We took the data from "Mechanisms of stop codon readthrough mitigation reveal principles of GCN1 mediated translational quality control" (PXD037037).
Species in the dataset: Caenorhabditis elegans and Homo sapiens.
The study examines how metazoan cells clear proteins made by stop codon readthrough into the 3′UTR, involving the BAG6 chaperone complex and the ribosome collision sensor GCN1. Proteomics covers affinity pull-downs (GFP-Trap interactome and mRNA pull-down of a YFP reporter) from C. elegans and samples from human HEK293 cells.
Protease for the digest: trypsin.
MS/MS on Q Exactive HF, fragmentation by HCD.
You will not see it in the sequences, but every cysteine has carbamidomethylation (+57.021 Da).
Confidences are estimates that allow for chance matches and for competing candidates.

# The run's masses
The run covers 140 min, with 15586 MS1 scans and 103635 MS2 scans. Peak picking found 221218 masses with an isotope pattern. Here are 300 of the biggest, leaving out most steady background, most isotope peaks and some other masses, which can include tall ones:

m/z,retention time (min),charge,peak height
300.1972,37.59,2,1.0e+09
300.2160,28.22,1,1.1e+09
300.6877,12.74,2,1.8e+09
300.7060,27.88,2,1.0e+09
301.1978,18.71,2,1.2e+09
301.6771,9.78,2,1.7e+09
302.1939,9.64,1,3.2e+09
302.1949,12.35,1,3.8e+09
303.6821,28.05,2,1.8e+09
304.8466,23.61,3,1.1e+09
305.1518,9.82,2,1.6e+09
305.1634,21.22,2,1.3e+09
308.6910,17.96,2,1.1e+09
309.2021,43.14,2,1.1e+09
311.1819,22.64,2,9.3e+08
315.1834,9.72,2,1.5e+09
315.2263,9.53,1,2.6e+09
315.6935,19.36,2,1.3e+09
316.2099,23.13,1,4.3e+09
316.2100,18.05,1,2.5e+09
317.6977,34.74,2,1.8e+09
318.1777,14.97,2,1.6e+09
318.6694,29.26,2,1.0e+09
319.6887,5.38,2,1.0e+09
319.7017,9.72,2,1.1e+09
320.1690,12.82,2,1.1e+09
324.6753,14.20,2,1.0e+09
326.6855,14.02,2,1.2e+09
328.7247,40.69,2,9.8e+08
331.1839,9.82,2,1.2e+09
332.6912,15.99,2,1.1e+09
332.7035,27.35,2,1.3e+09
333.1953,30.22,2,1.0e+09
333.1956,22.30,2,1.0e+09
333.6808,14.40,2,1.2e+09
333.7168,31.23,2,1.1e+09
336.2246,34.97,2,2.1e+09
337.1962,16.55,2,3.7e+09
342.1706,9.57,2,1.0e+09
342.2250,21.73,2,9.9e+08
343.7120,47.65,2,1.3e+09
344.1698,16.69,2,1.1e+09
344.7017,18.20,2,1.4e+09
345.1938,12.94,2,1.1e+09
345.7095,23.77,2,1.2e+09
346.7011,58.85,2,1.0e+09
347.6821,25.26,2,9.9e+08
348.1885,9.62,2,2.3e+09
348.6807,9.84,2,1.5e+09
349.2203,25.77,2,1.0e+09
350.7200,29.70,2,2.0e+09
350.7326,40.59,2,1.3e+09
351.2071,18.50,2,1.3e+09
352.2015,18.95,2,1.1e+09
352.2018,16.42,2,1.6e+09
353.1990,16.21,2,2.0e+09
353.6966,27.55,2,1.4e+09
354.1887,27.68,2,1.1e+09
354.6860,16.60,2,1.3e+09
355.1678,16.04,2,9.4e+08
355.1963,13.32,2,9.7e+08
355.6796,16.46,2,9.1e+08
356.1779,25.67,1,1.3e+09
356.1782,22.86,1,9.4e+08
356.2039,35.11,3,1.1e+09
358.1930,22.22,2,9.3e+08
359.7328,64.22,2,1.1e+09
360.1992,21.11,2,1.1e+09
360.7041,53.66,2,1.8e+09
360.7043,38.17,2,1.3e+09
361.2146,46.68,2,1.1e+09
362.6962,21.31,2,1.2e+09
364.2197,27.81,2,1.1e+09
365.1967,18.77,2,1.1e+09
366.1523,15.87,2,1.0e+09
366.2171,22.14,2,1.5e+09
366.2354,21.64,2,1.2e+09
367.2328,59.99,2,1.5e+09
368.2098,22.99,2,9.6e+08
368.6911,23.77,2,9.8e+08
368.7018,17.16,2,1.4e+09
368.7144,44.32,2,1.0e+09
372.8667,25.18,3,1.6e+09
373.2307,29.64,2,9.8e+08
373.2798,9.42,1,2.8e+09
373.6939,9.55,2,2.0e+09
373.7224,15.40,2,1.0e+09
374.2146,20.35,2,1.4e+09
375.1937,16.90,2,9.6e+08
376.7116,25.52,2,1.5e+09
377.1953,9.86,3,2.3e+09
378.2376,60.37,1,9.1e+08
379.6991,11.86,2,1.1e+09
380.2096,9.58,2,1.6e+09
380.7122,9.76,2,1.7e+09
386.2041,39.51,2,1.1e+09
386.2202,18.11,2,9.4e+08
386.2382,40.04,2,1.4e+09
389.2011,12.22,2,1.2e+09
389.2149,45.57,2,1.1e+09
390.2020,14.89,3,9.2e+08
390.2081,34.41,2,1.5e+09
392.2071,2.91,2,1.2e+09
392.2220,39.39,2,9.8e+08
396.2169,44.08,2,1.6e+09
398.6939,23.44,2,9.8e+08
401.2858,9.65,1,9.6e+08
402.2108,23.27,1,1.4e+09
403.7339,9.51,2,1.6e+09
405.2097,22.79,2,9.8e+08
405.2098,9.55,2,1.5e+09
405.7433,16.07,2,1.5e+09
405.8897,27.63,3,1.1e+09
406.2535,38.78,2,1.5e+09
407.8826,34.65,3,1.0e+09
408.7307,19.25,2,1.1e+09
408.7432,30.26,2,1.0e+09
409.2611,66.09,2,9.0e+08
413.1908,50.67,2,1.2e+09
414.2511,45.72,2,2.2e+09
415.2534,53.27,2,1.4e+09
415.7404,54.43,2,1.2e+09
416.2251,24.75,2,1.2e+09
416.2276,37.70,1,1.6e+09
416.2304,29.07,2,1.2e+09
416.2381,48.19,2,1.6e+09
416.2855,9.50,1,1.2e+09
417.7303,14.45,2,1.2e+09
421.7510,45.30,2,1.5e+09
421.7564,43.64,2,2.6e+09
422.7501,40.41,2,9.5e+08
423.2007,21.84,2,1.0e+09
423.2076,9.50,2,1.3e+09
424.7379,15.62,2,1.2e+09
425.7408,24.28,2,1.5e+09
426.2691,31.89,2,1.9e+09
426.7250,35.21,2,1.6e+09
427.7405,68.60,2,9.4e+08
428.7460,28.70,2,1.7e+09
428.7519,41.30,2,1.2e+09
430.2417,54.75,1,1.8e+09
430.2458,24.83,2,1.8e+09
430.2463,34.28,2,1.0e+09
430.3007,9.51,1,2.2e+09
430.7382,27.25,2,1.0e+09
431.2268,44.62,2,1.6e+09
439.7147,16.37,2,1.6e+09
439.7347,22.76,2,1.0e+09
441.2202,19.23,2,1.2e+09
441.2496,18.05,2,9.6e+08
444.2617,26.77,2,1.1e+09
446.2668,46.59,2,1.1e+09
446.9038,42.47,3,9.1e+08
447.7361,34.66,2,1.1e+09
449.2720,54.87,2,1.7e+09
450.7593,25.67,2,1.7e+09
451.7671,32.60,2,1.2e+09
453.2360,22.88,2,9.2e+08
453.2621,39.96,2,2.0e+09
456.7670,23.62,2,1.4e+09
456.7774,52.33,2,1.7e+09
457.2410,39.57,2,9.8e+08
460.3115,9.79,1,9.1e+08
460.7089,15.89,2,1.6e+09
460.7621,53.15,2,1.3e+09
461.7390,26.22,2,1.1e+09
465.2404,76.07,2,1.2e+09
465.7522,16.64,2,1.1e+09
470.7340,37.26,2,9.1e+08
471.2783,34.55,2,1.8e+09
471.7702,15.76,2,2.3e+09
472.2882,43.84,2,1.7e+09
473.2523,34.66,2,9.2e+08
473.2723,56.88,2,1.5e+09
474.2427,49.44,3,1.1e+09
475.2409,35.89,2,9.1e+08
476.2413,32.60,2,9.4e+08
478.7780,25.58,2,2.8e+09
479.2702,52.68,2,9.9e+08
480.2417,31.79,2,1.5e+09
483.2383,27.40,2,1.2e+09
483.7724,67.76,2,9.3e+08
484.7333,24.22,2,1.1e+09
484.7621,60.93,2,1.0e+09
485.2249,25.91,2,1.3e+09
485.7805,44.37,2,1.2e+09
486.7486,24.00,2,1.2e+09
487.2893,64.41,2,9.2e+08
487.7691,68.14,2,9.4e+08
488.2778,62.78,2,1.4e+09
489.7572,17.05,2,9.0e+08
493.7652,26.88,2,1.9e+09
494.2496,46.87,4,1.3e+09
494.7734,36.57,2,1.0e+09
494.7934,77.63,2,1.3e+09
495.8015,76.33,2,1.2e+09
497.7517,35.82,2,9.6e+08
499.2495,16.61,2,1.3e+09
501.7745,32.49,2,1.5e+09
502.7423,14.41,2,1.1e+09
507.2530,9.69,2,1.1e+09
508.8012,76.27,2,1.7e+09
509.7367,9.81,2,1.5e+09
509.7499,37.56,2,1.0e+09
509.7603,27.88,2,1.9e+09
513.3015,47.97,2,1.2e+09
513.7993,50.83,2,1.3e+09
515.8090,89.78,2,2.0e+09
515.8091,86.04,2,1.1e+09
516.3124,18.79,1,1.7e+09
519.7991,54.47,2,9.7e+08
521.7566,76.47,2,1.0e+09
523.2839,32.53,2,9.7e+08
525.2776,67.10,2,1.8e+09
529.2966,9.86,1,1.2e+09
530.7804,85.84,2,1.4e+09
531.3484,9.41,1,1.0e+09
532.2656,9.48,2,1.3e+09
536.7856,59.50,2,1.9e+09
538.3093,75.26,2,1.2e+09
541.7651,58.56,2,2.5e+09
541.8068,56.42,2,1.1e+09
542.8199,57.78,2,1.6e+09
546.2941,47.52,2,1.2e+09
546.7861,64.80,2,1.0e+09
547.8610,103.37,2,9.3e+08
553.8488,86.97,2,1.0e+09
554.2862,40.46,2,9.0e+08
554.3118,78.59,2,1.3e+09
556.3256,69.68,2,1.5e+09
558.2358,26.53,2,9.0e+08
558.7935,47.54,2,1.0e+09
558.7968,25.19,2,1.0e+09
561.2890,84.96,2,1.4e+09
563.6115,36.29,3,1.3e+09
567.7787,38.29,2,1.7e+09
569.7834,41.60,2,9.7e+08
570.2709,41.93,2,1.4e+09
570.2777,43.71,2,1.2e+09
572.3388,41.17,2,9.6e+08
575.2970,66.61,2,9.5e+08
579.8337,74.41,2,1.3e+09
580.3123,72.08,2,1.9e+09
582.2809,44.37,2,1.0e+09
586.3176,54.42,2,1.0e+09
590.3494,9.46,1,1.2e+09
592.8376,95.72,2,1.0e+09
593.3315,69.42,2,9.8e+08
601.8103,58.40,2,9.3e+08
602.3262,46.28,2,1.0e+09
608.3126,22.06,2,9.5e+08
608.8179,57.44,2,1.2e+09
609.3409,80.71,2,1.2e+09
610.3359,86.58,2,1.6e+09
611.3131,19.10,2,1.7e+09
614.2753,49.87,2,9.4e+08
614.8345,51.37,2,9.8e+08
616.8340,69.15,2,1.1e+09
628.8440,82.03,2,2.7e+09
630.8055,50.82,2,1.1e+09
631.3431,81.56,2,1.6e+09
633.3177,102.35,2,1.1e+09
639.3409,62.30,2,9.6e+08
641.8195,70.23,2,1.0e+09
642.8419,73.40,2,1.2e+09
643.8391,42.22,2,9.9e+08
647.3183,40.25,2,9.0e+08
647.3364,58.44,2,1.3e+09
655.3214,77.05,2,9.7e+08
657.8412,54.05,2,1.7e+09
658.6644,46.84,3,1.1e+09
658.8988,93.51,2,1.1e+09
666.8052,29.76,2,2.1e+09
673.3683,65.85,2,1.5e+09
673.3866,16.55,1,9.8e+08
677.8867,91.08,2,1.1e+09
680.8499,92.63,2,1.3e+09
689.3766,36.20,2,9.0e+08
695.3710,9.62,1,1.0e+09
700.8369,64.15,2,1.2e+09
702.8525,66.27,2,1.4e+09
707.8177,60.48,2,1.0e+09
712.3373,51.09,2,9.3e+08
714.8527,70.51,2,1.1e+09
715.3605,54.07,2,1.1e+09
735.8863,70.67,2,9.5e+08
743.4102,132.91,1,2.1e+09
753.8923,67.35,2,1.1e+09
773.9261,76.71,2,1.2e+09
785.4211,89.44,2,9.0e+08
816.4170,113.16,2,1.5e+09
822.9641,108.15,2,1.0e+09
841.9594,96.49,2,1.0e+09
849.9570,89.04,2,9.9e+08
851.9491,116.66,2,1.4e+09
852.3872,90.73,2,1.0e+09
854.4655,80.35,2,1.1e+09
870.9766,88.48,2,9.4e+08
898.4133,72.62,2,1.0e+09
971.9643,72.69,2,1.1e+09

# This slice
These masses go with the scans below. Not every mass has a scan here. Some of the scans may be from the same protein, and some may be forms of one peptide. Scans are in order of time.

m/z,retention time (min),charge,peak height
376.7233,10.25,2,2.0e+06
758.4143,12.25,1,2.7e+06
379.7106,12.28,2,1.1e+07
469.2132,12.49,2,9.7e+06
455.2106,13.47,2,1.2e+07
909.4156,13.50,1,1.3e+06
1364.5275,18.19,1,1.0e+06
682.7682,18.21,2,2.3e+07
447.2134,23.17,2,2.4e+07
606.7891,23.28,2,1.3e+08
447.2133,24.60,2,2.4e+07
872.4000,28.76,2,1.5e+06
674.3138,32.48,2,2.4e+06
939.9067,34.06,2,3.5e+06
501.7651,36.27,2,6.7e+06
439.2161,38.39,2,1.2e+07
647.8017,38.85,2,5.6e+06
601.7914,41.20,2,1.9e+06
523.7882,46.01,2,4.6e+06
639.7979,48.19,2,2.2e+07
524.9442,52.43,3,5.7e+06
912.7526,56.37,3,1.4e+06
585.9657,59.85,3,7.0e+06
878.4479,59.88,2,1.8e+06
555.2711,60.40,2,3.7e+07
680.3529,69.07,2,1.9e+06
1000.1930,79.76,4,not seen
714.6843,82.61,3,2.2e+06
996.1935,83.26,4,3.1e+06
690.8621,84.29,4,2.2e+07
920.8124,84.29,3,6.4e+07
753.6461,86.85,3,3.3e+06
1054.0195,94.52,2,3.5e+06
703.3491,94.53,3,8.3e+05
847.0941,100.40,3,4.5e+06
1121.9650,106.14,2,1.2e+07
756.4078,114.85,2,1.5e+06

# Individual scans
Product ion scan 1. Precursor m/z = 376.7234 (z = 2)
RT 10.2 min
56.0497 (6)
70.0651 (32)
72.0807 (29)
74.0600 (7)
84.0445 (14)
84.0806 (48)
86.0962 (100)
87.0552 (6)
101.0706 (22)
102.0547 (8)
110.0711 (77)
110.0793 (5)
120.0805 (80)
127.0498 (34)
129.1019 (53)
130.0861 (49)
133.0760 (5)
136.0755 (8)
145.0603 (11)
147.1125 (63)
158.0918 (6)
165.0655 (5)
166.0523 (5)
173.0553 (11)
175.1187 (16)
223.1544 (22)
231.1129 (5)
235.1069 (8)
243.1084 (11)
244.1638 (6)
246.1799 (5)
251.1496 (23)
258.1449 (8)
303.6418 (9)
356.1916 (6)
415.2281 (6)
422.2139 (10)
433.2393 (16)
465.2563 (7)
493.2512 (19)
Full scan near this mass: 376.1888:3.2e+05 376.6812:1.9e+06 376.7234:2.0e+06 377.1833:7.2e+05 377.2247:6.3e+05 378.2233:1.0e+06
Ranking:
* HLGNAIK [possible, 50%]
Identified fragments:
mz,ion
84.0806,Imm-K-NH3
86.0962,Imm-L/I
87.0552,Imm-N
110.0711,Imm-H
129.1019,y1-H2O
130.0861,y1-NH3
147.1125,y1
223.1544,a2
243.1084,GNA internal
251.1496,b2
356.1916,LGNA internal
422.2139,b4
465.2563,a5
493.2512,b5

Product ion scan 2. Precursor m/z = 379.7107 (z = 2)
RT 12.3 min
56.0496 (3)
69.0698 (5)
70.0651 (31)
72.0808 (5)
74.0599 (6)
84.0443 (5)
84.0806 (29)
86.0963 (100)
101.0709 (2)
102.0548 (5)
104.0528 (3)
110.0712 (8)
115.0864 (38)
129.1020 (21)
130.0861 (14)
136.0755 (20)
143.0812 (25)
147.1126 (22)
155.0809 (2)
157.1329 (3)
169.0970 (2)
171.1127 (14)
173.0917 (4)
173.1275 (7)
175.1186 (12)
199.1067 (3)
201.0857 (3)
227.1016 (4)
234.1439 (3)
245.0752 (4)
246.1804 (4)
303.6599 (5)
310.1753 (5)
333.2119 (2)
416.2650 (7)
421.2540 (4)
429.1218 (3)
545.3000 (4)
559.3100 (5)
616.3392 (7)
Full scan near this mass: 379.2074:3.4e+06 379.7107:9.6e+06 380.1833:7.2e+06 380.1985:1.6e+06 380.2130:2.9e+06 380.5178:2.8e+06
Ranking:
* AAAEQLR [probable, 90%]
Identified fragments:
mz,ion
84.0443,Imm-E-H2O
86.0963,Imm-L/I
101.0709,Imm-Q
102.0548,Imm-E
115.0864,a2
143.0812,b2
173.0917,AE-CO internal
175.1186,y1
201.0857,AE internal
416.2650,y3
545.3000,y4
616.3392,y5

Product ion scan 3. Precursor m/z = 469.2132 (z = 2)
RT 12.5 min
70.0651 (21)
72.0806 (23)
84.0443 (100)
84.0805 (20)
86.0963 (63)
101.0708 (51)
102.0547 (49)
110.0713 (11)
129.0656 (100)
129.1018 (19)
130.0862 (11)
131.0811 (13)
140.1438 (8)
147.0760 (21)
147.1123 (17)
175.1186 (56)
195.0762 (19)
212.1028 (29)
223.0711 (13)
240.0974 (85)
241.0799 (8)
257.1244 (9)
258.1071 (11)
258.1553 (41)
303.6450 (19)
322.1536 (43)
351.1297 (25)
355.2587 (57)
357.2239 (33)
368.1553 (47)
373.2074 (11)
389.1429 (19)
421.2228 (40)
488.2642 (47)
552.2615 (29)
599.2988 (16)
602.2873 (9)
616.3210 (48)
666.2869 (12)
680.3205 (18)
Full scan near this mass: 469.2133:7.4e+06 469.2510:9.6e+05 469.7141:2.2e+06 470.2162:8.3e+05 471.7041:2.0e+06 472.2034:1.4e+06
Ranking:
* EQQMVM(+15.99)R [confident, 99%]
Identified fragments:
mz,ion
72.0806,Imm-V
84.0443,Imm-E-H2O
101.0708,Imm-Q
102.0547,a1
175.1186,y1
240.0974,b2-H2O
241.0799,b2-NH3
258.1071,b2
258.1553,y2-CH4SO
322.1536,y2
357.2239,y3-CH4SO
368.1553,b3-H2O
421.2228,y3
488.2642,y4-CH4SO
552.2615,y4
616.3210,y5-CH4SO
680.3205,y5

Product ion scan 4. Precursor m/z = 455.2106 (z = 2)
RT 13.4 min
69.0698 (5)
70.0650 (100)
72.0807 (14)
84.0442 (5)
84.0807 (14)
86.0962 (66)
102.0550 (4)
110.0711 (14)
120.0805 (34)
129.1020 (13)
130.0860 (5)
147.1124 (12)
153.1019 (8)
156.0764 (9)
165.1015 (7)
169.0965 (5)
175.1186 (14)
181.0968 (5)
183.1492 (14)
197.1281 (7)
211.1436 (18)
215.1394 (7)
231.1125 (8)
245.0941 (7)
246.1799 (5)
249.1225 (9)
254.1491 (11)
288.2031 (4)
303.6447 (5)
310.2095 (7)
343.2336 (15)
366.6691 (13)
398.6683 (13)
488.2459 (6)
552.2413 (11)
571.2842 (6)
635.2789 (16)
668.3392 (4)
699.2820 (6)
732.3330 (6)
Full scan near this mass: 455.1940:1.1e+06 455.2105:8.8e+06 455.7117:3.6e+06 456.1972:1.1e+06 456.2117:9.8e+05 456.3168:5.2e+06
Ranking:
* IPM(+15.99)EM(+15.99)TR [confident, 99%]
Identified fragments:
mz,ion
70.0650,Imm-P
84.0442,Imm-E-H2O
86.0962,Imm-L/I
102.0550,Imm-E
175.1186,y1
183.1492,a2
211.1436,b2
245.0941,PM(+15.99) internal
366.6691,y6-CH4SO++
398.6683,y6++
488.2459,y4-CH4SO
552.2413,y4
635.2789,y5-CH4SO
699.2820,y5
732.3330,y6-CH4SO

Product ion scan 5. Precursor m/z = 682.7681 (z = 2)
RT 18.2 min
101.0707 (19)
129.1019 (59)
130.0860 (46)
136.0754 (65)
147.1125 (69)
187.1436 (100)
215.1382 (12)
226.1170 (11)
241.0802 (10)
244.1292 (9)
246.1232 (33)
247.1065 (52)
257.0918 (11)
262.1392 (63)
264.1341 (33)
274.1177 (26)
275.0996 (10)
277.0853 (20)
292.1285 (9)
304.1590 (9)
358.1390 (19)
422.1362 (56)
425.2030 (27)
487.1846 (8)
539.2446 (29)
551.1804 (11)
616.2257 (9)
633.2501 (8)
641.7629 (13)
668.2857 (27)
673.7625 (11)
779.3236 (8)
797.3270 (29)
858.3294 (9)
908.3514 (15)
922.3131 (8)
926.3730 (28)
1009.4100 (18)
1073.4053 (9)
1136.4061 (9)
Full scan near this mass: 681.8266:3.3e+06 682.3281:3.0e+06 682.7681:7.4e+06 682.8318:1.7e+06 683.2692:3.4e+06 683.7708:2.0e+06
Ranking:
* QYM(+15.99)EEENYDK [confident, 99%]
Identified fragments:
mz,ion
101.0707,a1
129.1019,y1-H2O
130.0860,y1-NH3
136.0754,Imm-Y
147.1125,y1
244.1292,y2-H2O
262.1392,y2
264.1341,a2
274.1177,b2-H2O
275.0996,b2-NH3
277.0853,M(+15.99)E internal
292.1285,b2
422.1362,b3-NH3
425.2030,y3
539.2446,y4
551.1804,b4-NH3
633.2501,b5-CH4SO
668.2857,y5
673.7625,parent-H2O++
779.3236,y6-H2O
797.3270,y6
926.3730,y7
1009.4100,y8-CH4SO
1073.4053,y8

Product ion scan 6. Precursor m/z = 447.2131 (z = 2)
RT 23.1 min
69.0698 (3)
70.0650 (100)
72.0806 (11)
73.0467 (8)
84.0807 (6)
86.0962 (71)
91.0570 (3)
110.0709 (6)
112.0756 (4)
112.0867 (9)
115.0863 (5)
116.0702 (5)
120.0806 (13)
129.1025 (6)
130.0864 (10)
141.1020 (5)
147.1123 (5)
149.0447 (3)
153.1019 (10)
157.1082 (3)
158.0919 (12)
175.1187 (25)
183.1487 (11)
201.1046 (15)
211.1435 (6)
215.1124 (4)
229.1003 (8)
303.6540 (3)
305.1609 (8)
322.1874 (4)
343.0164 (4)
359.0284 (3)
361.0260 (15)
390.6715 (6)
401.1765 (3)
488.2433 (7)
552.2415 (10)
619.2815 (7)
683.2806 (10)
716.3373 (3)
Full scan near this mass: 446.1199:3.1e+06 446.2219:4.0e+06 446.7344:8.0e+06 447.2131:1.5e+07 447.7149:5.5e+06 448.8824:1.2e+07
Against scan 4, this peptide measures about 16.00 Da lighter. Shared peaks include scan 4's b2, y1 and y4. Moved by the same mass, divided by the ion's charge: scan 4's y5 to 683.2806, y6++ to 390.6715.
Ranking:
* IPMEM(+15.99)TR [probable, 95%]
* IPM(+15.99)EMTR [unlikely, 5%]
Identified fragments (top candidate):
mz,ion
70.0650,Imm-P
86.0962,Imm-L/I
112.0867,Imm-R-NH3
157.1082,y1-H2O
158.0919,y1-NH3
175.1187,y1
183.1487,a2
201.1046,PM-CO internal
211.1435,b2
229.1003,PM internal
390.6715,y6++
488.2433,y4-CH4SO
552.2415,y4
619.2815,y5-CH4SO
683.2806,y5
716.3373,y6-CH4SO

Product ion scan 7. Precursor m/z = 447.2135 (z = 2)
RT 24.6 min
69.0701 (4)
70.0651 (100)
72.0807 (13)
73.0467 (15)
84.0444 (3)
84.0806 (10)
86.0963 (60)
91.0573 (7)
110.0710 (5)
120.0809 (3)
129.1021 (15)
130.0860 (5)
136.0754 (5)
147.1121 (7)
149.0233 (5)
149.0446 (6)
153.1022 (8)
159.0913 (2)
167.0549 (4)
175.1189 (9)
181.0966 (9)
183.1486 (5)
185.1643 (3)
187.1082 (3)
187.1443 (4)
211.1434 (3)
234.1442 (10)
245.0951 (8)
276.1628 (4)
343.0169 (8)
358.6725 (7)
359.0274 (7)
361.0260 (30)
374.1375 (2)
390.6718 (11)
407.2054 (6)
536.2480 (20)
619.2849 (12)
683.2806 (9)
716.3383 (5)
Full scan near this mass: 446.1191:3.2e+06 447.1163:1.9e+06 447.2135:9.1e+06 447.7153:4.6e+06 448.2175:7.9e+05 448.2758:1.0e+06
The same precursor as scan 6. A modification may sit on another residue here, which would move the fragments between the two sites. The peaks in common include that scan's b2, y1, y5 and y6++.
Ranking:
* IPM(+15.99)EMTR [confident, 99%]
Identified fragments:
mz,ion
70.0651,Imm-P
84.0444,Imm-E-H2O
86.0963,Imm-L/I
175.1189,y1
183.1486,a2
211.1434,b2
245.0951,PM(+15.99) internal
276.1628,y2
358.6725,y6-CH4SO++
374.1375,PM(+15.99)E internal
390.6718,y6++
407.2054,y3
536.2480,y4
619.2849,y5-CH4SO
683.2806,y5
716.3383,y6-CH4SO

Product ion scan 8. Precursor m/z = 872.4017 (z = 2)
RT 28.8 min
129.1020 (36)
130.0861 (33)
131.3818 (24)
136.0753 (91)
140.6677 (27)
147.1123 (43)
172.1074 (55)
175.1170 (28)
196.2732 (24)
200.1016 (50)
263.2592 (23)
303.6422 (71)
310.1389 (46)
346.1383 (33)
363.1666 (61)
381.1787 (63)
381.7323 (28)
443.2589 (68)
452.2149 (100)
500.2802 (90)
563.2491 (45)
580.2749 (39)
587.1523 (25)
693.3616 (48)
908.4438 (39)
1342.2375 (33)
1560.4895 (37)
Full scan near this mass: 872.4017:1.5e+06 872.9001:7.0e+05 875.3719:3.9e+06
Ranking:
* QAYTGNNSSQIQAAM(+31.99)K [probable, 85%]
Identified fragments:
mz,ion
129.1020,y1-H2O
130.0861,y1-NH3
136.0753,Imm-Y
147.1123,y1
172.1074,a2
200.1016,b2
310.1389,y2
346.1383,b3-NH3
363.1666,b3
381.1787,y3
452.2149,y4
563.2491,y5-NH3
580.2749,y5
693.3616,y6
908.4438,y8

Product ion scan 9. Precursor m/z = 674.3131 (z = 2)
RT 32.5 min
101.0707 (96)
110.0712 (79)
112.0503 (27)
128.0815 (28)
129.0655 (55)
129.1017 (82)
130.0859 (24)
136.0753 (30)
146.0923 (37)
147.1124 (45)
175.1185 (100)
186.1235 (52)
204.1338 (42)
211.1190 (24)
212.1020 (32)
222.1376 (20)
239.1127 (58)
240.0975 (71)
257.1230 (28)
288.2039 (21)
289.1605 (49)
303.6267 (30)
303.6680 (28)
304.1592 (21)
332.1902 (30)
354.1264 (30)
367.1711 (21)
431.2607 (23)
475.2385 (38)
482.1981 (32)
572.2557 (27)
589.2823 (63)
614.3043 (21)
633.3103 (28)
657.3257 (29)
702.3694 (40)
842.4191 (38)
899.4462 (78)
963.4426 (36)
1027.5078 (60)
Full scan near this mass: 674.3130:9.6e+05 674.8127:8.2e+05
Ranking:
* QQQGGM(+15.99)INWNR [confident, 99%]
Identified fragments:
mz,ion
101.0707,a1
175.1185,y1
239.1127,b2-H2O
240.0975,b2-NH3
257.1230,b2
289.1605,y2
367.1711,b3-H2O
475.2385,y3
482.1981,b5-NH3
572.2557,y4-NH3
589.2823,y4
702.3694,y5
842.4191,y7-CH4SO
899.4462,y8-CH4SO
963.4426,y8
1027.5078,y9-CH4SO

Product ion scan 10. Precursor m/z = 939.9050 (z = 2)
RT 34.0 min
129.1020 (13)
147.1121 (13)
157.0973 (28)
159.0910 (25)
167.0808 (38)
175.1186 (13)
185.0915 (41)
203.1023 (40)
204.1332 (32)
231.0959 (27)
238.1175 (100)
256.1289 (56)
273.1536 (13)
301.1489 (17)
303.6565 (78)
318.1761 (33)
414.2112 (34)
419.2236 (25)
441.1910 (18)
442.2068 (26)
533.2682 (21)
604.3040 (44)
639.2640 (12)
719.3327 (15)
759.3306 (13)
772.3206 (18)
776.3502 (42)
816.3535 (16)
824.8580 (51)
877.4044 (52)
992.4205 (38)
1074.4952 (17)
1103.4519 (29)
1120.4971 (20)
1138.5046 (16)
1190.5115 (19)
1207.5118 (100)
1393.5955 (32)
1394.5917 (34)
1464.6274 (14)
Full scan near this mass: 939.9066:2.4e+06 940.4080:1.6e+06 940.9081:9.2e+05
Ranking:
* TEPSAWSQDTGDANTNGK [confident, 99%]
Identified fragments:
mz,ion
129.1020,y1-H2O
147.1121,y1
157.0973,PS-CO internal
159.0910,Imm-W
167.0808,PS-H2O internal
185.0915,PS internal
203.1023,a2
204.1332,y2
231.0959,b2
238.1175,PSA-H2O internal
256.1289,PSA internal
301.1489,y3-NH3
318.1761,y3
419.2236,y4
442.2068,PSAW internal
533.2682,y5
604.3040,y6
719.3327,y7
759.3306,b7
776.3502,y8
816.3535,y16-NH3++
824.8580,y16++
877.4044,y9
992.4205,y10
1103.4519,b10
1120.4971,y11
1207.5118,y12
1393.5955,y13
1394.5917,y13 isotope
1464.6274,y14

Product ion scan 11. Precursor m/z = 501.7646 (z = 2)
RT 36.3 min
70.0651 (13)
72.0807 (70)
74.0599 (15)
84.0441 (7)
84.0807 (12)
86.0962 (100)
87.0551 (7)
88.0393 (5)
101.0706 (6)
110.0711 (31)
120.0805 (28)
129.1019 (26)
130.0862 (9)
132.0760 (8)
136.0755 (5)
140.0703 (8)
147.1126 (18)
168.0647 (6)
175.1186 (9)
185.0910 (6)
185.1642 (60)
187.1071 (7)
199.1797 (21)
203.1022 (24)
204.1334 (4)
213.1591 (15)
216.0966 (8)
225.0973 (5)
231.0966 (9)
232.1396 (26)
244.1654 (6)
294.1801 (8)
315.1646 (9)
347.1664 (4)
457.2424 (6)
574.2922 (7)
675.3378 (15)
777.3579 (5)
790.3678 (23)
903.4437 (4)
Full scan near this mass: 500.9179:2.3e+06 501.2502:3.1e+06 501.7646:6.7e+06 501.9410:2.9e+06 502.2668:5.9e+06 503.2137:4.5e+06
Ranking:
* LVDLDQSGR [probable, 95%]
Identified fragments:
mz,ion
72.0807,Imm-V
84.0441,Imm-Q-NH3
86.0962,Imm-L/I
88.0393,Imm-D
101.0706,Imm-Q
175.1186,y1
185.1642,a2
213.1591,b2
216.0966,QS internal
232.1396,y2
675.3378,y6
790.3678,y7

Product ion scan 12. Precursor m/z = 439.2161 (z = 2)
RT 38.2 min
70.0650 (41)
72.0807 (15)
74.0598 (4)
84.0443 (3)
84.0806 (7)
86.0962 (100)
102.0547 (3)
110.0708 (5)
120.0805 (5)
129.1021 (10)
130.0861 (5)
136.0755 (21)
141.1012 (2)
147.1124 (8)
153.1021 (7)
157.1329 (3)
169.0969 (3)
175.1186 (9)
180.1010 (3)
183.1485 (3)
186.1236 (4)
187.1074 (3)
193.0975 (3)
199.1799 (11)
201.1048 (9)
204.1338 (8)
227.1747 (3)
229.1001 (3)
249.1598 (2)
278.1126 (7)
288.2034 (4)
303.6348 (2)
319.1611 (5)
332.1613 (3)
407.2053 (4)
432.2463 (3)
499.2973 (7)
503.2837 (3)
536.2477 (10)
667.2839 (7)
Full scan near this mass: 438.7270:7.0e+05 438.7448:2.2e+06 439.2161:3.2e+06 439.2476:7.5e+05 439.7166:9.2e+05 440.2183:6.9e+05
Compared with scan 6, this peptide measures about 15.99 Da lighter. Recurring here: that scan's y1. Shifted by that mass: scan 6's y4 to 536.2477, y5 to 667.2839.
Ranking:
* IPMEMTR [probable, 95%]
Identified fragments:
mz,ion
70.0650,Imm-P
74.0598,Imm-T
84.0443,Imm-E-H2O
86.0962,Imm-L/I
102.0547,Imm-E
175.1186,y1
183.1485,a2
201.1048,PM-CO internal
229.1001,PM internal
407.2053,y3
536.2477,y4
667.2839,y5

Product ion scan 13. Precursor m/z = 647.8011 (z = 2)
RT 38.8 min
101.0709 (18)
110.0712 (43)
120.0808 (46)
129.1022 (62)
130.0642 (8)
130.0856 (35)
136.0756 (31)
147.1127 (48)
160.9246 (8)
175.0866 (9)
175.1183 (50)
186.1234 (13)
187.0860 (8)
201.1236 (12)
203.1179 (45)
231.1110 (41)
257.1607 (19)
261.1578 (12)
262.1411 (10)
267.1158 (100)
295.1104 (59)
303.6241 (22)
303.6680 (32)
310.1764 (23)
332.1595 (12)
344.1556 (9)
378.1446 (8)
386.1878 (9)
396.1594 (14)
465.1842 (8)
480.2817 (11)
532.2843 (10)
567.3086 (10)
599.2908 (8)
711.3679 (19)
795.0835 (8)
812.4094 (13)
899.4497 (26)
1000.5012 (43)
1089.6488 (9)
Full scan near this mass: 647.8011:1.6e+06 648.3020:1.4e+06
Ranking:
* M(+15.99)FTSTGSSGLYK [confident, 99%]
Identified fragments:
mz,ion
120.0808,Imm-F
129.1022,y1-H2O
130.0856,y1-NH3
136.0756,Imm-Y
147.1127,y1
231.1110,b2-CH4SO
267.1158,a2
295.1104,b2
310.1764,y2
332.1595,b3-CH4SO
378.1446,b3-H2O
396.1594,b3
465.1842,b4-H2O
480.2817,y4
567.3086,y5
711.3679,y7
812.4094,y8
899.4497,y9
1000.5012,y10

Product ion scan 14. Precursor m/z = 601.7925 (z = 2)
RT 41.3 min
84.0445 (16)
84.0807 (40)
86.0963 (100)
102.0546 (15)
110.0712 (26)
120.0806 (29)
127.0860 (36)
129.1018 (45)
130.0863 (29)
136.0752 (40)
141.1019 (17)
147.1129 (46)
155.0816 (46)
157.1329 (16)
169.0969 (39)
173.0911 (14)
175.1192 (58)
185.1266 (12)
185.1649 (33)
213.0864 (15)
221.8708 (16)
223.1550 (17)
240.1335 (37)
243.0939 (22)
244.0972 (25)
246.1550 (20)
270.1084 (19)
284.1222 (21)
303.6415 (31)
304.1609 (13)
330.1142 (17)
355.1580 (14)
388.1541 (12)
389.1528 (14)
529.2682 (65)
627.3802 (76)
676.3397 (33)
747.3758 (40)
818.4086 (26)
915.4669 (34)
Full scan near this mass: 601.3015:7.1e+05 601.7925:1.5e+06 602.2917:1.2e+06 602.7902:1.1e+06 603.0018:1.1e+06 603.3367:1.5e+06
Ranking:
* ATDPAAFPGEAR [confident, 99%]
Identified fragments:
mz,ion
84.0445,Imm-E-H2O
102.0546,Imm-E
120.0806,Imm-F
155.0816,b2-H2O
173.0911,b2
175.1192,y1
240.1335,PAA internal
246.1550,y2
270.1084,b3-H2O
284.1222,DPA internal
355.1580,DPAA internal
529.2682,y5
676.3397,y6
747.3758,y7
818.4086,y8
915.4669,y9

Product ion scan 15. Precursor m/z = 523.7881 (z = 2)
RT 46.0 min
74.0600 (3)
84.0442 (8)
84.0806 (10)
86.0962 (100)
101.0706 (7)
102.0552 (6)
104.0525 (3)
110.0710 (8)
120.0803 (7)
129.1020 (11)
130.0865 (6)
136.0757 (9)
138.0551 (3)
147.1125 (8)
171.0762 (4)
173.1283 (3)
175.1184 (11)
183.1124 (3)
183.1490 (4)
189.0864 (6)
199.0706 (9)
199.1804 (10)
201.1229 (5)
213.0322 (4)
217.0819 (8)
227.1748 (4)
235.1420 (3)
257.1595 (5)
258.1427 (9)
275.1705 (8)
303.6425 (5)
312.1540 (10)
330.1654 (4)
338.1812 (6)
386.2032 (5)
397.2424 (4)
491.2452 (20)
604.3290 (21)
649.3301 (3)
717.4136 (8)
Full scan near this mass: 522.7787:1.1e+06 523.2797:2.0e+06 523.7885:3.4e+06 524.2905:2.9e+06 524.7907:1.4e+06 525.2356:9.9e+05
Ranking:
* ESLLLSEQK [confident, 99%]
Identified fragments:
mz,ion
84.0442,Imm-E-H2O
84.0806,Imm-K-NH3
86.0962,Imm-L/I
101.0706,Imm-Q
102.0552,a1
129.1020,y1-H2O
130.0865,y1-NH3
147.1125,y1
173.1283,SL-CO internal
183.1124,SL-H2O internal
189.0864,a2
199.0706,b2-H2O
199.1804,LL-CO internal
201.1229,SL internal
217.0819,b2
227.1748,LL internal
257.1595,y2-H2O
258.1427,y2-NH3
275.1705,y2
312.1540,b3-H2O
330.1654,b3
386.2032,y3-H2O
491.2452,y4
604.3290,y5
717.4136,y6

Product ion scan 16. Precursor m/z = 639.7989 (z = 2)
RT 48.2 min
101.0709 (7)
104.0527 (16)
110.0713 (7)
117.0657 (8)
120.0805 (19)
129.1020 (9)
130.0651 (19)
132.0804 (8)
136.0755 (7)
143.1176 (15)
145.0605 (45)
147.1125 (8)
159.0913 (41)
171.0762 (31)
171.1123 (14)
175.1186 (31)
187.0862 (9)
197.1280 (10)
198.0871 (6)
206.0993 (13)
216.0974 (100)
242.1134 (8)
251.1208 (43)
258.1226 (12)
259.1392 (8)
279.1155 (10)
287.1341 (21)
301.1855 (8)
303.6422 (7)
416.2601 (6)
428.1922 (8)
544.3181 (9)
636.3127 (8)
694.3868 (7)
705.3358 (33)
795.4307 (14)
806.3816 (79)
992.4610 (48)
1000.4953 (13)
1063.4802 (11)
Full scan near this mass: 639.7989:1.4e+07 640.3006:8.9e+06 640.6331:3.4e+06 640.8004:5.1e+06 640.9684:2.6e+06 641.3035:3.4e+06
Ranking:
* MFTSTGSSGLYK [possible, 60%]
Identified fragments:
mz,ion
104.0527,Imm-M
120.0805,Imm-F
129.1020,y1-H2O
136.0755,Imm-Y
147.1125,y1
251.1208,a2
279.1155,b2
1000.4953,y10

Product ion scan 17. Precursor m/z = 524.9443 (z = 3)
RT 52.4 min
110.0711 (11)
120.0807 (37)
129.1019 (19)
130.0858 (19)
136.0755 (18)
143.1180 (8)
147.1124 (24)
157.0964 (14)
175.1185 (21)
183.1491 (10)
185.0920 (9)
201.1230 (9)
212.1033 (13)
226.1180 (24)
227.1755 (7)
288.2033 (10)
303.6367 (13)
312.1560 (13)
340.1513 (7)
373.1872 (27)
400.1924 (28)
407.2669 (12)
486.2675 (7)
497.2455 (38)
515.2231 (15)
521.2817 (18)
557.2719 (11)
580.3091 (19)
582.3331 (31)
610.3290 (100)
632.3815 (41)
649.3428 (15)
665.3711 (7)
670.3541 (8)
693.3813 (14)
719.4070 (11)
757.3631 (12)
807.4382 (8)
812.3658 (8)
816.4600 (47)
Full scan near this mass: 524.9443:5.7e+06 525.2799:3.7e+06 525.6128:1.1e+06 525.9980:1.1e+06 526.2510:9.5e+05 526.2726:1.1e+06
Ranking:
* NREPLM(+15.99)PSPQFIK [confident, 99%]
Identified fragments:
mz,ion
120.0807,Imm-F
129.1019,y1-H2O
130.0858,y1-NH3
147.1124,y1
157.0964,PS-CO internal
185.0920,PS internal
226.1180,PQ internal
373.1872,PQF internal
400.1924,b3
407.2669,y3
486.2675,PQFI internal
497.2455,b4
557.2719,PSPQF internal
582.3331,a5
610.3290,b5
632.3815,y5
670.3541,PSPQFI internal
719.4070,y6
757.3631,b6
816.4600,y7

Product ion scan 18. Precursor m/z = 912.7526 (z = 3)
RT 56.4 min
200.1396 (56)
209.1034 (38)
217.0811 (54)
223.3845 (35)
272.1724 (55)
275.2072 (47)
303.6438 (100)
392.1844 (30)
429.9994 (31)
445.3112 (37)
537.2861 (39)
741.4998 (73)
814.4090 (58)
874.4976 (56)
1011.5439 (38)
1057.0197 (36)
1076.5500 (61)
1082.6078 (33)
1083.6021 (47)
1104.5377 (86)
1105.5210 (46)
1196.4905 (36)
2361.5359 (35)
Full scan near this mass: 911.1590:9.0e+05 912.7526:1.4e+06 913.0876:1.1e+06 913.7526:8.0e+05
Ranking:
* SEMEM(+15.99)AHLYSLCDAAHAQTEVAKK [possible, 55%]
* SEM(+15.99)EMAHLYSLCDAAHAQTEVAKK [unlikely, 35%]
Identified fragments (top candidate):
mz,ion
217.0811,b2
275.2072,y2
445.3112,y4
874.4976,y8
1011.5439,y9
1057.0197,y19++

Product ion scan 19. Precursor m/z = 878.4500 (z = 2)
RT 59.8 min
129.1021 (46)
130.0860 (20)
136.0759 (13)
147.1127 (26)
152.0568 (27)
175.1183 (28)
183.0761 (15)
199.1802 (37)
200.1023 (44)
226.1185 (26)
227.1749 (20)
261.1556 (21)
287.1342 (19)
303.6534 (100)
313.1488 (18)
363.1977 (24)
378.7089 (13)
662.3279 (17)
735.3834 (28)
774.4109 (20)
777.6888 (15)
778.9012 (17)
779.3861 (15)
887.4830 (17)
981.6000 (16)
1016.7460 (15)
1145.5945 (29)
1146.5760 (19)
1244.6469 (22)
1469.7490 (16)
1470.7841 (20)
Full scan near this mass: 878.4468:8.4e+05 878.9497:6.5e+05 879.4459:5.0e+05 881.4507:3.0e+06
Ranking:
* AQSPGAVEEILDRENK [probable, 90%]
Identified fragments:
mz,ion
129.1021,y1-H2O
130.0860,y1-NH3
147.1127,y1
183.0761,b2-NH3
200.1023,b2
226.1185,PGA internal
261.1556,y2
287.1342,b3
313.1488,QSP internal
735.3834,y13++
774.4109,y6
778.9012,y14++
887.4830,y7
1244.6469,y10
1469.7490,y13

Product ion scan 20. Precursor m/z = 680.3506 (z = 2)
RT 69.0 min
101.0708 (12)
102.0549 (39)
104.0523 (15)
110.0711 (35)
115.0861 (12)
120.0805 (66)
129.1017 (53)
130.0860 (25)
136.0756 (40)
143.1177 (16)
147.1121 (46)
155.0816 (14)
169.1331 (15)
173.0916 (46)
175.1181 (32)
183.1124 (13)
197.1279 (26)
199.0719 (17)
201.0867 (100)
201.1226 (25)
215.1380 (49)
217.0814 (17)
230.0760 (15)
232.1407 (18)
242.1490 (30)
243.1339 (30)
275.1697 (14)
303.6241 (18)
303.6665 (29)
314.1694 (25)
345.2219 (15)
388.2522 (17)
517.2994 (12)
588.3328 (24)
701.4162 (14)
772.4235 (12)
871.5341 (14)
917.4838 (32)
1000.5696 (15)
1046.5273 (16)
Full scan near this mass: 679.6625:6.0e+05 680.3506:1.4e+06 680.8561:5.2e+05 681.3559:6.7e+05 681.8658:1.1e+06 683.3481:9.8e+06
Ranking:
* AELESEIAELQK [confident, 99%]
Identified fragments:
mz,ion
101.0708,Imm-Q
102.0549,Imm-E
129.1017,y1-H2O
130.0860,y1-NH3
147.1121,y1
173.0916,a2
201.0867,b2
275.1697,y2
314.1694,b3
388.2522,y3
517.2994,y4
588.3328,y5
701.4162,y6
917.4838,y8
1046.5273,y9

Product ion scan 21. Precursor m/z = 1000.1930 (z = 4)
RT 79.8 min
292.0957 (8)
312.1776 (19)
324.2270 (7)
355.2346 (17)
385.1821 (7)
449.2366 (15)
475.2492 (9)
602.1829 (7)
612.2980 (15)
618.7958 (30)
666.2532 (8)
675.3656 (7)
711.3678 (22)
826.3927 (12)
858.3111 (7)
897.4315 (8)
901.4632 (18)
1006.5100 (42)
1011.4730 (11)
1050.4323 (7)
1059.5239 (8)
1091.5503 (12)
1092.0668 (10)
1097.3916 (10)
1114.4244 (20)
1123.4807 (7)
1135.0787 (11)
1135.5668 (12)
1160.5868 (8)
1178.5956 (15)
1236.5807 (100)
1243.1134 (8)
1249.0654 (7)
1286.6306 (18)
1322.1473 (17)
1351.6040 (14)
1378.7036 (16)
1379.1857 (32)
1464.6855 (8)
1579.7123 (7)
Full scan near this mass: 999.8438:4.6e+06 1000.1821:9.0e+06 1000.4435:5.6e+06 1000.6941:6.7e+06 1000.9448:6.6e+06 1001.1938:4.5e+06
Ranking:
* GSMYM(+31.99)QQQQPLLSTQDFNM(+15.99)AADIDPQNADVYHHR [unlikely, 25%]
* GSM(+31.99)YMQQQQPLLSTQDFNM(+15.99)AADIDPQNADVYHHR [unlikely, 15%]
Identified fragments (top candidate):
mz,ion
292.0957,M(+31.99)Q internal
312.1776,y2
324.2270,PLL internal
385.1821,QQQ internal
449.2366,y3
612.2980,y4
618.7958,y10++
711.3678,y5
826.3927,y6
858.3111,b7
897.4315,y7
1011.4730,y8
1097.3916,b9-NH3
1114.4244,b9
1236.5807,y10
1351.6040,y11
1464.6855,y12
1579.7123,y13

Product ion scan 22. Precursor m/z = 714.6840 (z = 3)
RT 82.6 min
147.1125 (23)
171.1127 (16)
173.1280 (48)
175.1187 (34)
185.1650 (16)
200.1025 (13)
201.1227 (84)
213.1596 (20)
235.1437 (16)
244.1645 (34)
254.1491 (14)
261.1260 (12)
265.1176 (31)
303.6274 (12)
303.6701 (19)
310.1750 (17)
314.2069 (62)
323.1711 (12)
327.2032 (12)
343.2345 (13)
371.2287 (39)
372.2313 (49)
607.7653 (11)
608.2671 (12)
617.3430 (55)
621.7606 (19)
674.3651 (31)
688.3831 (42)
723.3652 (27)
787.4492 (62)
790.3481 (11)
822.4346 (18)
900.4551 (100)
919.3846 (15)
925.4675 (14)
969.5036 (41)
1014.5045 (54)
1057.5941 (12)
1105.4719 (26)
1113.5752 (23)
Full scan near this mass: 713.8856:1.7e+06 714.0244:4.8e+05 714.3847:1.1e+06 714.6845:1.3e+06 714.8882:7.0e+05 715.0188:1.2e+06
Ranking:
* YEPERDEWHLVAPMLTR [confident, 99%]
Identified fragments:
mz,ion
175.1187,y1
265.1176,a2
372.2313,y3-NH3
617.3430,y5
621.7606,b9++
688.3831,y6
787.4492,y7
790.3481,b6
919.3846,b7
925.4675,y15++
1105.4719,b8

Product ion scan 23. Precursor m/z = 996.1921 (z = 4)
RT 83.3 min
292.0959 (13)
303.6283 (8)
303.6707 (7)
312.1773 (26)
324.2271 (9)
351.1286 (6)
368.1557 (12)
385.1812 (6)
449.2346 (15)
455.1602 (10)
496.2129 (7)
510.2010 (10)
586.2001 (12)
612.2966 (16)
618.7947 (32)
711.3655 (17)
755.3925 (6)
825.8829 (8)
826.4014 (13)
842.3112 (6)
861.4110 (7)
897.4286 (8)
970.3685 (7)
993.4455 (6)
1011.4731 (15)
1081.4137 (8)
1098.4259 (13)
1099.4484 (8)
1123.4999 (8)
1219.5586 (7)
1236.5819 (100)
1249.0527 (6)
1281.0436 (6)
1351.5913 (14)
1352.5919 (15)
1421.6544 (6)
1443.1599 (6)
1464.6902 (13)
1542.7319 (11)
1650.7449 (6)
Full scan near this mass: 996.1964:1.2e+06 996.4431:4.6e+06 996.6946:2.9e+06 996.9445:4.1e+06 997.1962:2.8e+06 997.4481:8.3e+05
Ranking:
* GSM(+15.99)YMQQQQPLLSTQDFNM(+15.99)AADIDPQNADVYHHR [probable, 95%]
Identified fragments:
mz,ion
292.0959,b3
312.1773,y2
324.2271,PLL internal
385.1812,QQQ internal
449.2346,y3
455.1602,b4
586.2001,b5
612.2966,y4
618.7947,y10++
711.3655,y5
825.8829,y14++
826.4014,y6
842.3112,b7
861.4110,y15++
897.4286,y7
970.3685,b8
993.4455,y8-H2O
1011.4731,y8
1081.4137,b9-NH3
1098.4259,b9
1219.5586,y10-NH3
1236.5819,y10
1249.0527,y22-CH4SO++
1281.0436,y22++
1351.5913,y11
1352.5919,y11 isotope
1421.6544,b12
1464.6902,y12
1650.7449,y14

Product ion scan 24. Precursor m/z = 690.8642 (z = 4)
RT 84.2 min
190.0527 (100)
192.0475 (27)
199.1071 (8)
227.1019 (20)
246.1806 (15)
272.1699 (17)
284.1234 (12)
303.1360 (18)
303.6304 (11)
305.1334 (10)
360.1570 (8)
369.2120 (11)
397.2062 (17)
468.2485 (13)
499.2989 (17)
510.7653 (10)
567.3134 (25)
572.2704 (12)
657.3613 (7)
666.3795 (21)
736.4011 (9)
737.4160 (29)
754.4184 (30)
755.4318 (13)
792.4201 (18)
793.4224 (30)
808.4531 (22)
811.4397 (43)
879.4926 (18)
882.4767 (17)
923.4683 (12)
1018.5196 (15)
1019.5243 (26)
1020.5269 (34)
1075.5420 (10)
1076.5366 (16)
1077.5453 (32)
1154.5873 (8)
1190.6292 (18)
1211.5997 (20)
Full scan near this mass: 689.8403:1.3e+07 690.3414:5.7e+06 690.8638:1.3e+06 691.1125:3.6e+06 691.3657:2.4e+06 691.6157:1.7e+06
Ranking:
* PVEAAVVAAAVPSSGSGVGGGGTAGPGTGGLPR [probable, 90%]
Identified fragments:
mz,ion
272.1699,y2
369.2120,a4
397.2062,b4
468.2485,b5
499.2989,y5
567.3134,b6
657.3613,y7
666.3795,b7
736.4011,y8-H2O
737.4160,b8
754.4184,y8
793.4224,y9-H2O
808.4531,b9
811.4397,y9
879.4926,b10
882.4767,y10
1154.5873,y14
1211.5997,y15

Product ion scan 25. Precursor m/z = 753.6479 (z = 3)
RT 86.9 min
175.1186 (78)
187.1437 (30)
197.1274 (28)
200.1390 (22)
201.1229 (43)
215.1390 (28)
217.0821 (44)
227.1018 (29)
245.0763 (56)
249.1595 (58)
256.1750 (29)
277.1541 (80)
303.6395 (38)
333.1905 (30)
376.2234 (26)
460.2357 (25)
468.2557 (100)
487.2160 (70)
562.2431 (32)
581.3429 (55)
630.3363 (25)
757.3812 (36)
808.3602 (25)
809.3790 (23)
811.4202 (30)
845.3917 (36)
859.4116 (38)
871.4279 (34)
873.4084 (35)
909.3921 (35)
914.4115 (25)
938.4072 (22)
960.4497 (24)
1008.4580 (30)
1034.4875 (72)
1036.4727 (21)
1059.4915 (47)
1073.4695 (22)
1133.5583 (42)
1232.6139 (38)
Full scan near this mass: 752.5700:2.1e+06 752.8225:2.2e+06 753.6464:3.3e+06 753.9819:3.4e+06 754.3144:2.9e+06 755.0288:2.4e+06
Ranking:
* DESPEGSAADDLYSM(+15.99)LEEER [possible, 60%]
Identified fragments:
mz,ion
175.1186,y1
217.0821,a2
245.0763,b2
562.2431,y4
909.3921,y7
1008.4580,y8-CH4SO

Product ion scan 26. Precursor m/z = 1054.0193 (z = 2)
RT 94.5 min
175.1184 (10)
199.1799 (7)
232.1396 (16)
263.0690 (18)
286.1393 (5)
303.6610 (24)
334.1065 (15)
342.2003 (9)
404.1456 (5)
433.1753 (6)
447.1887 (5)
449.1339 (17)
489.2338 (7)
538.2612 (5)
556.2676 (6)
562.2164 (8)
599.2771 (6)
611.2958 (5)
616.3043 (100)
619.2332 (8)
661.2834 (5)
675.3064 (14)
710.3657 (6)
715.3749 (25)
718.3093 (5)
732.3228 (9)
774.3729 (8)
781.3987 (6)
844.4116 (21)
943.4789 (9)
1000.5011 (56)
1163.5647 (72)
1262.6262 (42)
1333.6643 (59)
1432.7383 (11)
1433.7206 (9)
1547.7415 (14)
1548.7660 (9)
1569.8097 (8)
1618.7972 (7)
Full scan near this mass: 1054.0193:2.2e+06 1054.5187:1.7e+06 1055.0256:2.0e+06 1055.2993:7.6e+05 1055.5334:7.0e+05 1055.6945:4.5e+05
Ranking:
* LLDM(+15.99)ADVAVYGVEVPGTEGR [confident, 99%]
Identified fragments:
mz,ion
175.1184,y1
199.1799,a2
232.1396,y2
263.0690,DM(+15.99) internal
286.1393,ADV internal
334.1065,DM(+15.99)A internal
342.2003,b3
433.1753,M(+15.99)ADV internal
447.1887,LDM(+15.99)A internal
449.1339,DM(+15.99)AD internal
489.2338,b4
599.2771,y6-NH3
616.3043,y6
710.3657,b7-CH4SO
715.3749,y7
774.3729,b7
844.4116,y8
943.4789,y9
1000.5011,y10
1163.5647,y11
1262.6262,y12
1333.6643,y13
1432.7383,y14
1618.7972,y16

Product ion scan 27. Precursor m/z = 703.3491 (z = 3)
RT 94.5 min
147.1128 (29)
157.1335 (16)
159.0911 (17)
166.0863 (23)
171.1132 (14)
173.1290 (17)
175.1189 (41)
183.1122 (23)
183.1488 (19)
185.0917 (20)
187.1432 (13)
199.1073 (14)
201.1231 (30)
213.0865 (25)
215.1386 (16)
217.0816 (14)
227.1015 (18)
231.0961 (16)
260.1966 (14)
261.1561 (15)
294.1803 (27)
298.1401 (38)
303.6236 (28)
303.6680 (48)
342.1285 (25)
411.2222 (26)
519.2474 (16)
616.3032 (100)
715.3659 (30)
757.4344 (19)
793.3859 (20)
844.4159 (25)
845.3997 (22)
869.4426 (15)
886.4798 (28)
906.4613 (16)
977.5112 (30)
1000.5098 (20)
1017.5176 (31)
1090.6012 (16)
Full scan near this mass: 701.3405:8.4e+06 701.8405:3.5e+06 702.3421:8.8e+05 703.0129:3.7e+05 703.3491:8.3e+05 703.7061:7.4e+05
Ranking:
* LLDM(+15.99)ADVAVYGVEVPGTEGR selected as M+1 [probable, 90%]
Identified fragments:
mz,ion
175.1189,y1
519.2474,y5
616.3032,y6
715.3659,y7
844.4159,y8
845.3997,b8
1000.5098,y10

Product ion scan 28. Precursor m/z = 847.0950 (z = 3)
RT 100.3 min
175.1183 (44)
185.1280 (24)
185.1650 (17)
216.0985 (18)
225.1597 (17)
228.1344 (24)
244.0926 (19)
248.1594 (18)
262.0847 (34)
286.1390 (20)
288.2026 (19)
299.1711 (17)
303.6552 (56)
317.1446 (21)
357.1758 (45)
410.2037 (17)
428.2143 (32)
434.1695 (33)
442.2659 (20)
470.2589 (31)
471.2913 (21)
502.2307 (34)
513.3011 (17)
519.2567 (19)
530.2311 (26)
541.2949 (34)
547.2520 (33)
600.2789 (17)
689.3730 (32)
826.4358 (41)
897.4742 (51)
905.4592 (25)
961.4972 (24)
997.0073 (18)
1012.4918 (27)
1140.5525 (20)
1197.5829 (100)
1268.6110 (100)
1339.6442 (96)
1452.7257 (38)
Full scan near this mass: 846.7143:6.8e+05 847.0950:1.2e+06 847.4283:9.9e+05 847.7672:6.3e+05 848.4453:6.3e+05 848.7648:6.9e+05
Ranking:
* ATM(+15.99)NLALAGDILAAGQDAHCQLLR [confident, 99%]
Identified fragments:
mz,ion
175.1183,y1
185.1280,LA internal
216.0985,QD-CO internal
228.1344,NL internal
244.0926,QD internal
262.0847,M(+15.99)N internal
286.1390,GDI internal
288.2026,y2
299.1711,NLA internal
357.1758,LAGD internal
434.1695,b4
519.2567,a5
530.2311,b5-NH3
547.2520,b5
600.2789,b6-H2O
689.3730,y5
826.4358,y6
897.4742,y7
961.4972,y18++
997.0073,y19++
1012.4918,y8
1140.5525,y9
1197.5829,y10
1268.6110,y11
1339.6442,y12
1452.7257,y13

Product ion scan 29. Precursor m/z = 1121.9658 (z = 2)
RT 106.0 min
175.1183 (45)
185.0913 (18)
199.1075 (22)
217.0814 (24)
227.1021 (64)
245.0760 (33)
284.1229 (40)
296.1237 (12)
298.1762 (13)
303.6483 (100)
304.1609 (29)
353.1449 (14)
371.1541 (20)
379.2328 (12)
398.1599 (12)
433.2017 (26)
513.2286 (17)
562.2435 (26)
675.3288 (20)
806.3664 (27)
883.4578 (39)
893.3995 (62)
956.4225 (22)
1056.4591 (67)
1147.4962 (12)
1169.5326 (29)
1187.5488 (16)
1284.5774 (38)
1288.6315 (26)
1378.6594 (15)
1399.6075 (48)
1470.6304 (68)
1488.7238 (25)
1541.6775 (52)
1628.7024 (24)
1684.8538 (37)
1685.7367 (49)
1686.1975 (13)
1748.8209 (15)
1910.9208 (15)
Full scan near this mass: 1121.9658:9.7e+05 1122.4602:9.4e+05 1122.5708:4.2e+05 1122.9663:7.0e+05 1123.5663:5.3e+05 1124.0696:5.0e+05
Ranking:
* DESPEGSAADDLYSMLEEER [confident, 99%]
Identified fragments:
mz,ion
175.1183,y1
185.0913,SP internal
199.1075,PE-CO internal
217.0814,a2
227.1021,PE internal
245.0760,b2
284.1229,PEG internal
304.1609,y2
371.1541,SPEG internal
433.2017,y3
513.2286,PEGSAA internal
562.2435,y4
675.3288,y5
806.3664,y6
893.3995,y7
956.4225,y17++
1056.4591,y8
1169.5326,y9
1284.5774,y10
1399.6075,y11
1470.6304,y12
1541.6775,y13
1628.7024,y14
1685.7367,y15

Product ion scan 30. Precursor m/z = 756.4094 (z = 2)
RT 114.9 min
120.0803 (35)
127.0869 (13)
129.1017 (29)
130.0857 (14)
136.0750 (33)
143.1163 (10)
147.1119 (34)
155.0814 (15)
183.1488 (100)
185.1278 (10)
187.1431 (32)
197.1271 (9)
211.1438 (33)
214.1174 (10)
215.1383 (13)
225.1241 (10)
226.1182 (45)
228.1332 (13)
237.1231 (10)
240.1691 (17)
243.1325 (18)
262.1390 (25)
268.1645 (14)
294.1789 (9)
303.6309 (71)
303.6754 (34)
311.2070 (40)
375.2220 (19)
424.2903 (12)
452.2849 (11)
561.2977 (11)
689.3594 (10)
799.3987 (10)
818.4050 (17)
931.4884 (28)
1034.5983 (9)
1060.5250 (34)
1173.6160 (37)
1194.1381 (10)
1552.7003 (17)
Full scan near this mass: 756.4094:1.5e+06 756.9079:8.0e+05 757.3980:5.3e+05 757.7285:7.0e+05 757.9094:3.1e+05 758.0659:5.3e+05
Ranking:
* AGPILELEQWIDK [confident, 99%]
Identified fragments:
mz,ion
129.1017,y1-H2O
130.0857,y1-NH3
147.1119,y1
226.1182,b3
262.1390,y2
268.1645,GPI internal
375.2220,y3
424.2903,a5
452.2849,b5
561.2977,y4
689.3594,y5
818.4050,y6
931.4884,y7
1060.5250,y8
1173.6160,y9

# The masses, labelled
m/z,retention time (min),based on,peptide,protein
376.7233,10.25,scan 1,HLGNAIK (uncertain),"NUP88, if the peptide is right"
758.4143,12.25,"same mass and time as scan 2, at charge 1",AAAEQLR,B3GAT3
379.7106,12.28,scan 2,AAAEQLR,B3GAT3
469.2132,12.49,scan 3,EQQMVM(+15.99)R,SEC61A1 (or a close relative)
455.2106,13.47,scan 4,IPM(+15.99)EM(+15.99)TR,MRPL23
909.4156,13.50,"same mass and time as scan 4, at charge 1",IPM(+15.99)EM(+15.99)TR,MRPL23
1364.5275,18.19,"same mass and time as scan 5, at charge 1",QYM(+15.99)EEENYDK,TOMM70
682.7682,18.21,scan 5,QYM(+15.99)EEENYDK,TOMM70
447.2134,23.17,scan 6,IPMEM(+15.99)TR (site uncertain),MRPL23
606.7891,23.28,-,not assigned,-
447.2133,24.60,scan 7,IPM(+15.99)EMTR,MRPL23
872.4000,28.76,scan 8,QAYTGNNSSQIQAAM(+31.99)K,TOMM70
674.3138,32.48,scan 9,QQQGGM(+15.99)INWNR,UBAC2
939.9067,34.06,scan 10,TEPSAWSQDTGDANTNGK,MTDH
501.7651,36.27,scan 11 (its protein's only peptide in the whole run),LVDLDQSGR,sel-15 (rests on one peptide)
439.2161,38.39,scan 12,IPMEMTR,MRPL23
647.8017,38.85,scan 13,M(+15.99)FTSTGSSGLYK,UBAC2
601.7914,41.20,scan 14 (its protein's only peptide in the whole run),ATDPAAFPGEAR,C1orf159 (rests on one peptide)
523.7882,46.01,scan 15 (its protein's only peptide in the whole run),ESLLLSEQK,CD320 (rests on one peptide)
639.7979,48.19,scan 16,MFTSTGSSGLYK (uncertain),"UBAC2, if the peptide is right"
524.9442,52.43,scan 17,NREPLM(+15.99)PSPQFIK,TOMM70
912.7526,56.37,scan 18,SEMEM(+15.99)AHLYSLCDAAHAQTEVAKK (site uncertain),TOMM70
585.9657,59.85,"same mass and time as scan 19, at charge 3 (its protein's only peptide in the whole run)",AQSPGAVEEILDRENK,BET1L (rests on one peptide)
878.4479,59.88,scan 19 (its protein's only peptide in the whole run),AQSPGAVEEILDRENK,BET1L (rests on one peptide)
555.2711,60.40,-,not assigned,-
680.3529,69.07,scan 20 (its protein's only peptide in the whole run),AELESEIAELQK,FOSB (rests on one peptide)
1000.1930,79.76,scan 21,GSMYM(+31.99)QQQQPLLSTQDFNM(+15.99)AADIDPQNADVYHHR (only a guess),"TOMM70, if the peptide is right"
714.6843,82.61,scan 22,YEPERDEWHLVAPMLTR,KEAP1
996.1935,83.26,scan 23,GSM(+15.99)YMQQQQPLLSTQDFNM(+15.99)AADIDPQNADVYHHR,TOMM70
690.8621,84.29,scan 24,PVEAAVVAAAVPSSGSGVGGGGTAGPGTGGLPR,TOMM70
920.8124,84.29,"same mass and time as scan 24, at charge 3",PVEAAVVAAAVPSSGSGVGGGGTAGPGTGGLPR,TOMM70
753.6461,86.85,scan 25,DESPEGSAADDLYSM(+15.99)LEEER (uncertain),"MRPL23, if the peptide is right"
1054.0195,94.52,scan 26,LLDM(+15.99)ADVAVYGVEVPGTEGR,SLC27A4
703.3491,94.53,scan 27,LLDM(+15.99)ADVAVYGVEVPGTEGR selected as M+1,SLC27A4
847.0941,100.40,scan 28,ATM(+15.99)NLALAGDILAAGQDAHCQLLR,PREB
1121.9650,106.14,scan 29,DESPEGSAADDLYSMLEEER,MRPL23
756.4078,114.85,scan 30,AGPILELEQWIDK,MMAB

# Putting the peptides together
- Scans 4, 6, 7, 12 and 29: 2 peptides of Large ribosomal subunit protein uL23m (MRPL23, Q16540, Homo sapiens). These scans cover residues 44-50 and 115-134 of its 153 residues. Scan 25 may belong here too.
- Scans 5, 8, 17, 18, 23 and 24: 6 peptides of Mitochondrial import receptor subunit TOM70 (TOMM70, O94826, Homo sapiens). These scans cover residues 6-38, 246-258, 303-312, 374-407, 448-463 and 577-600 of its 608 residues. Scan 21 may belong here too.
- Scans 9 and 13: 2 peptides of Ubiquitin-associated domain-containing protein 2 (UBAC2, Q8NBM4, Homo sapiens). These scans cover residues 1-12 and 267-277 of its 344 residues. Scan 16 may belong here too.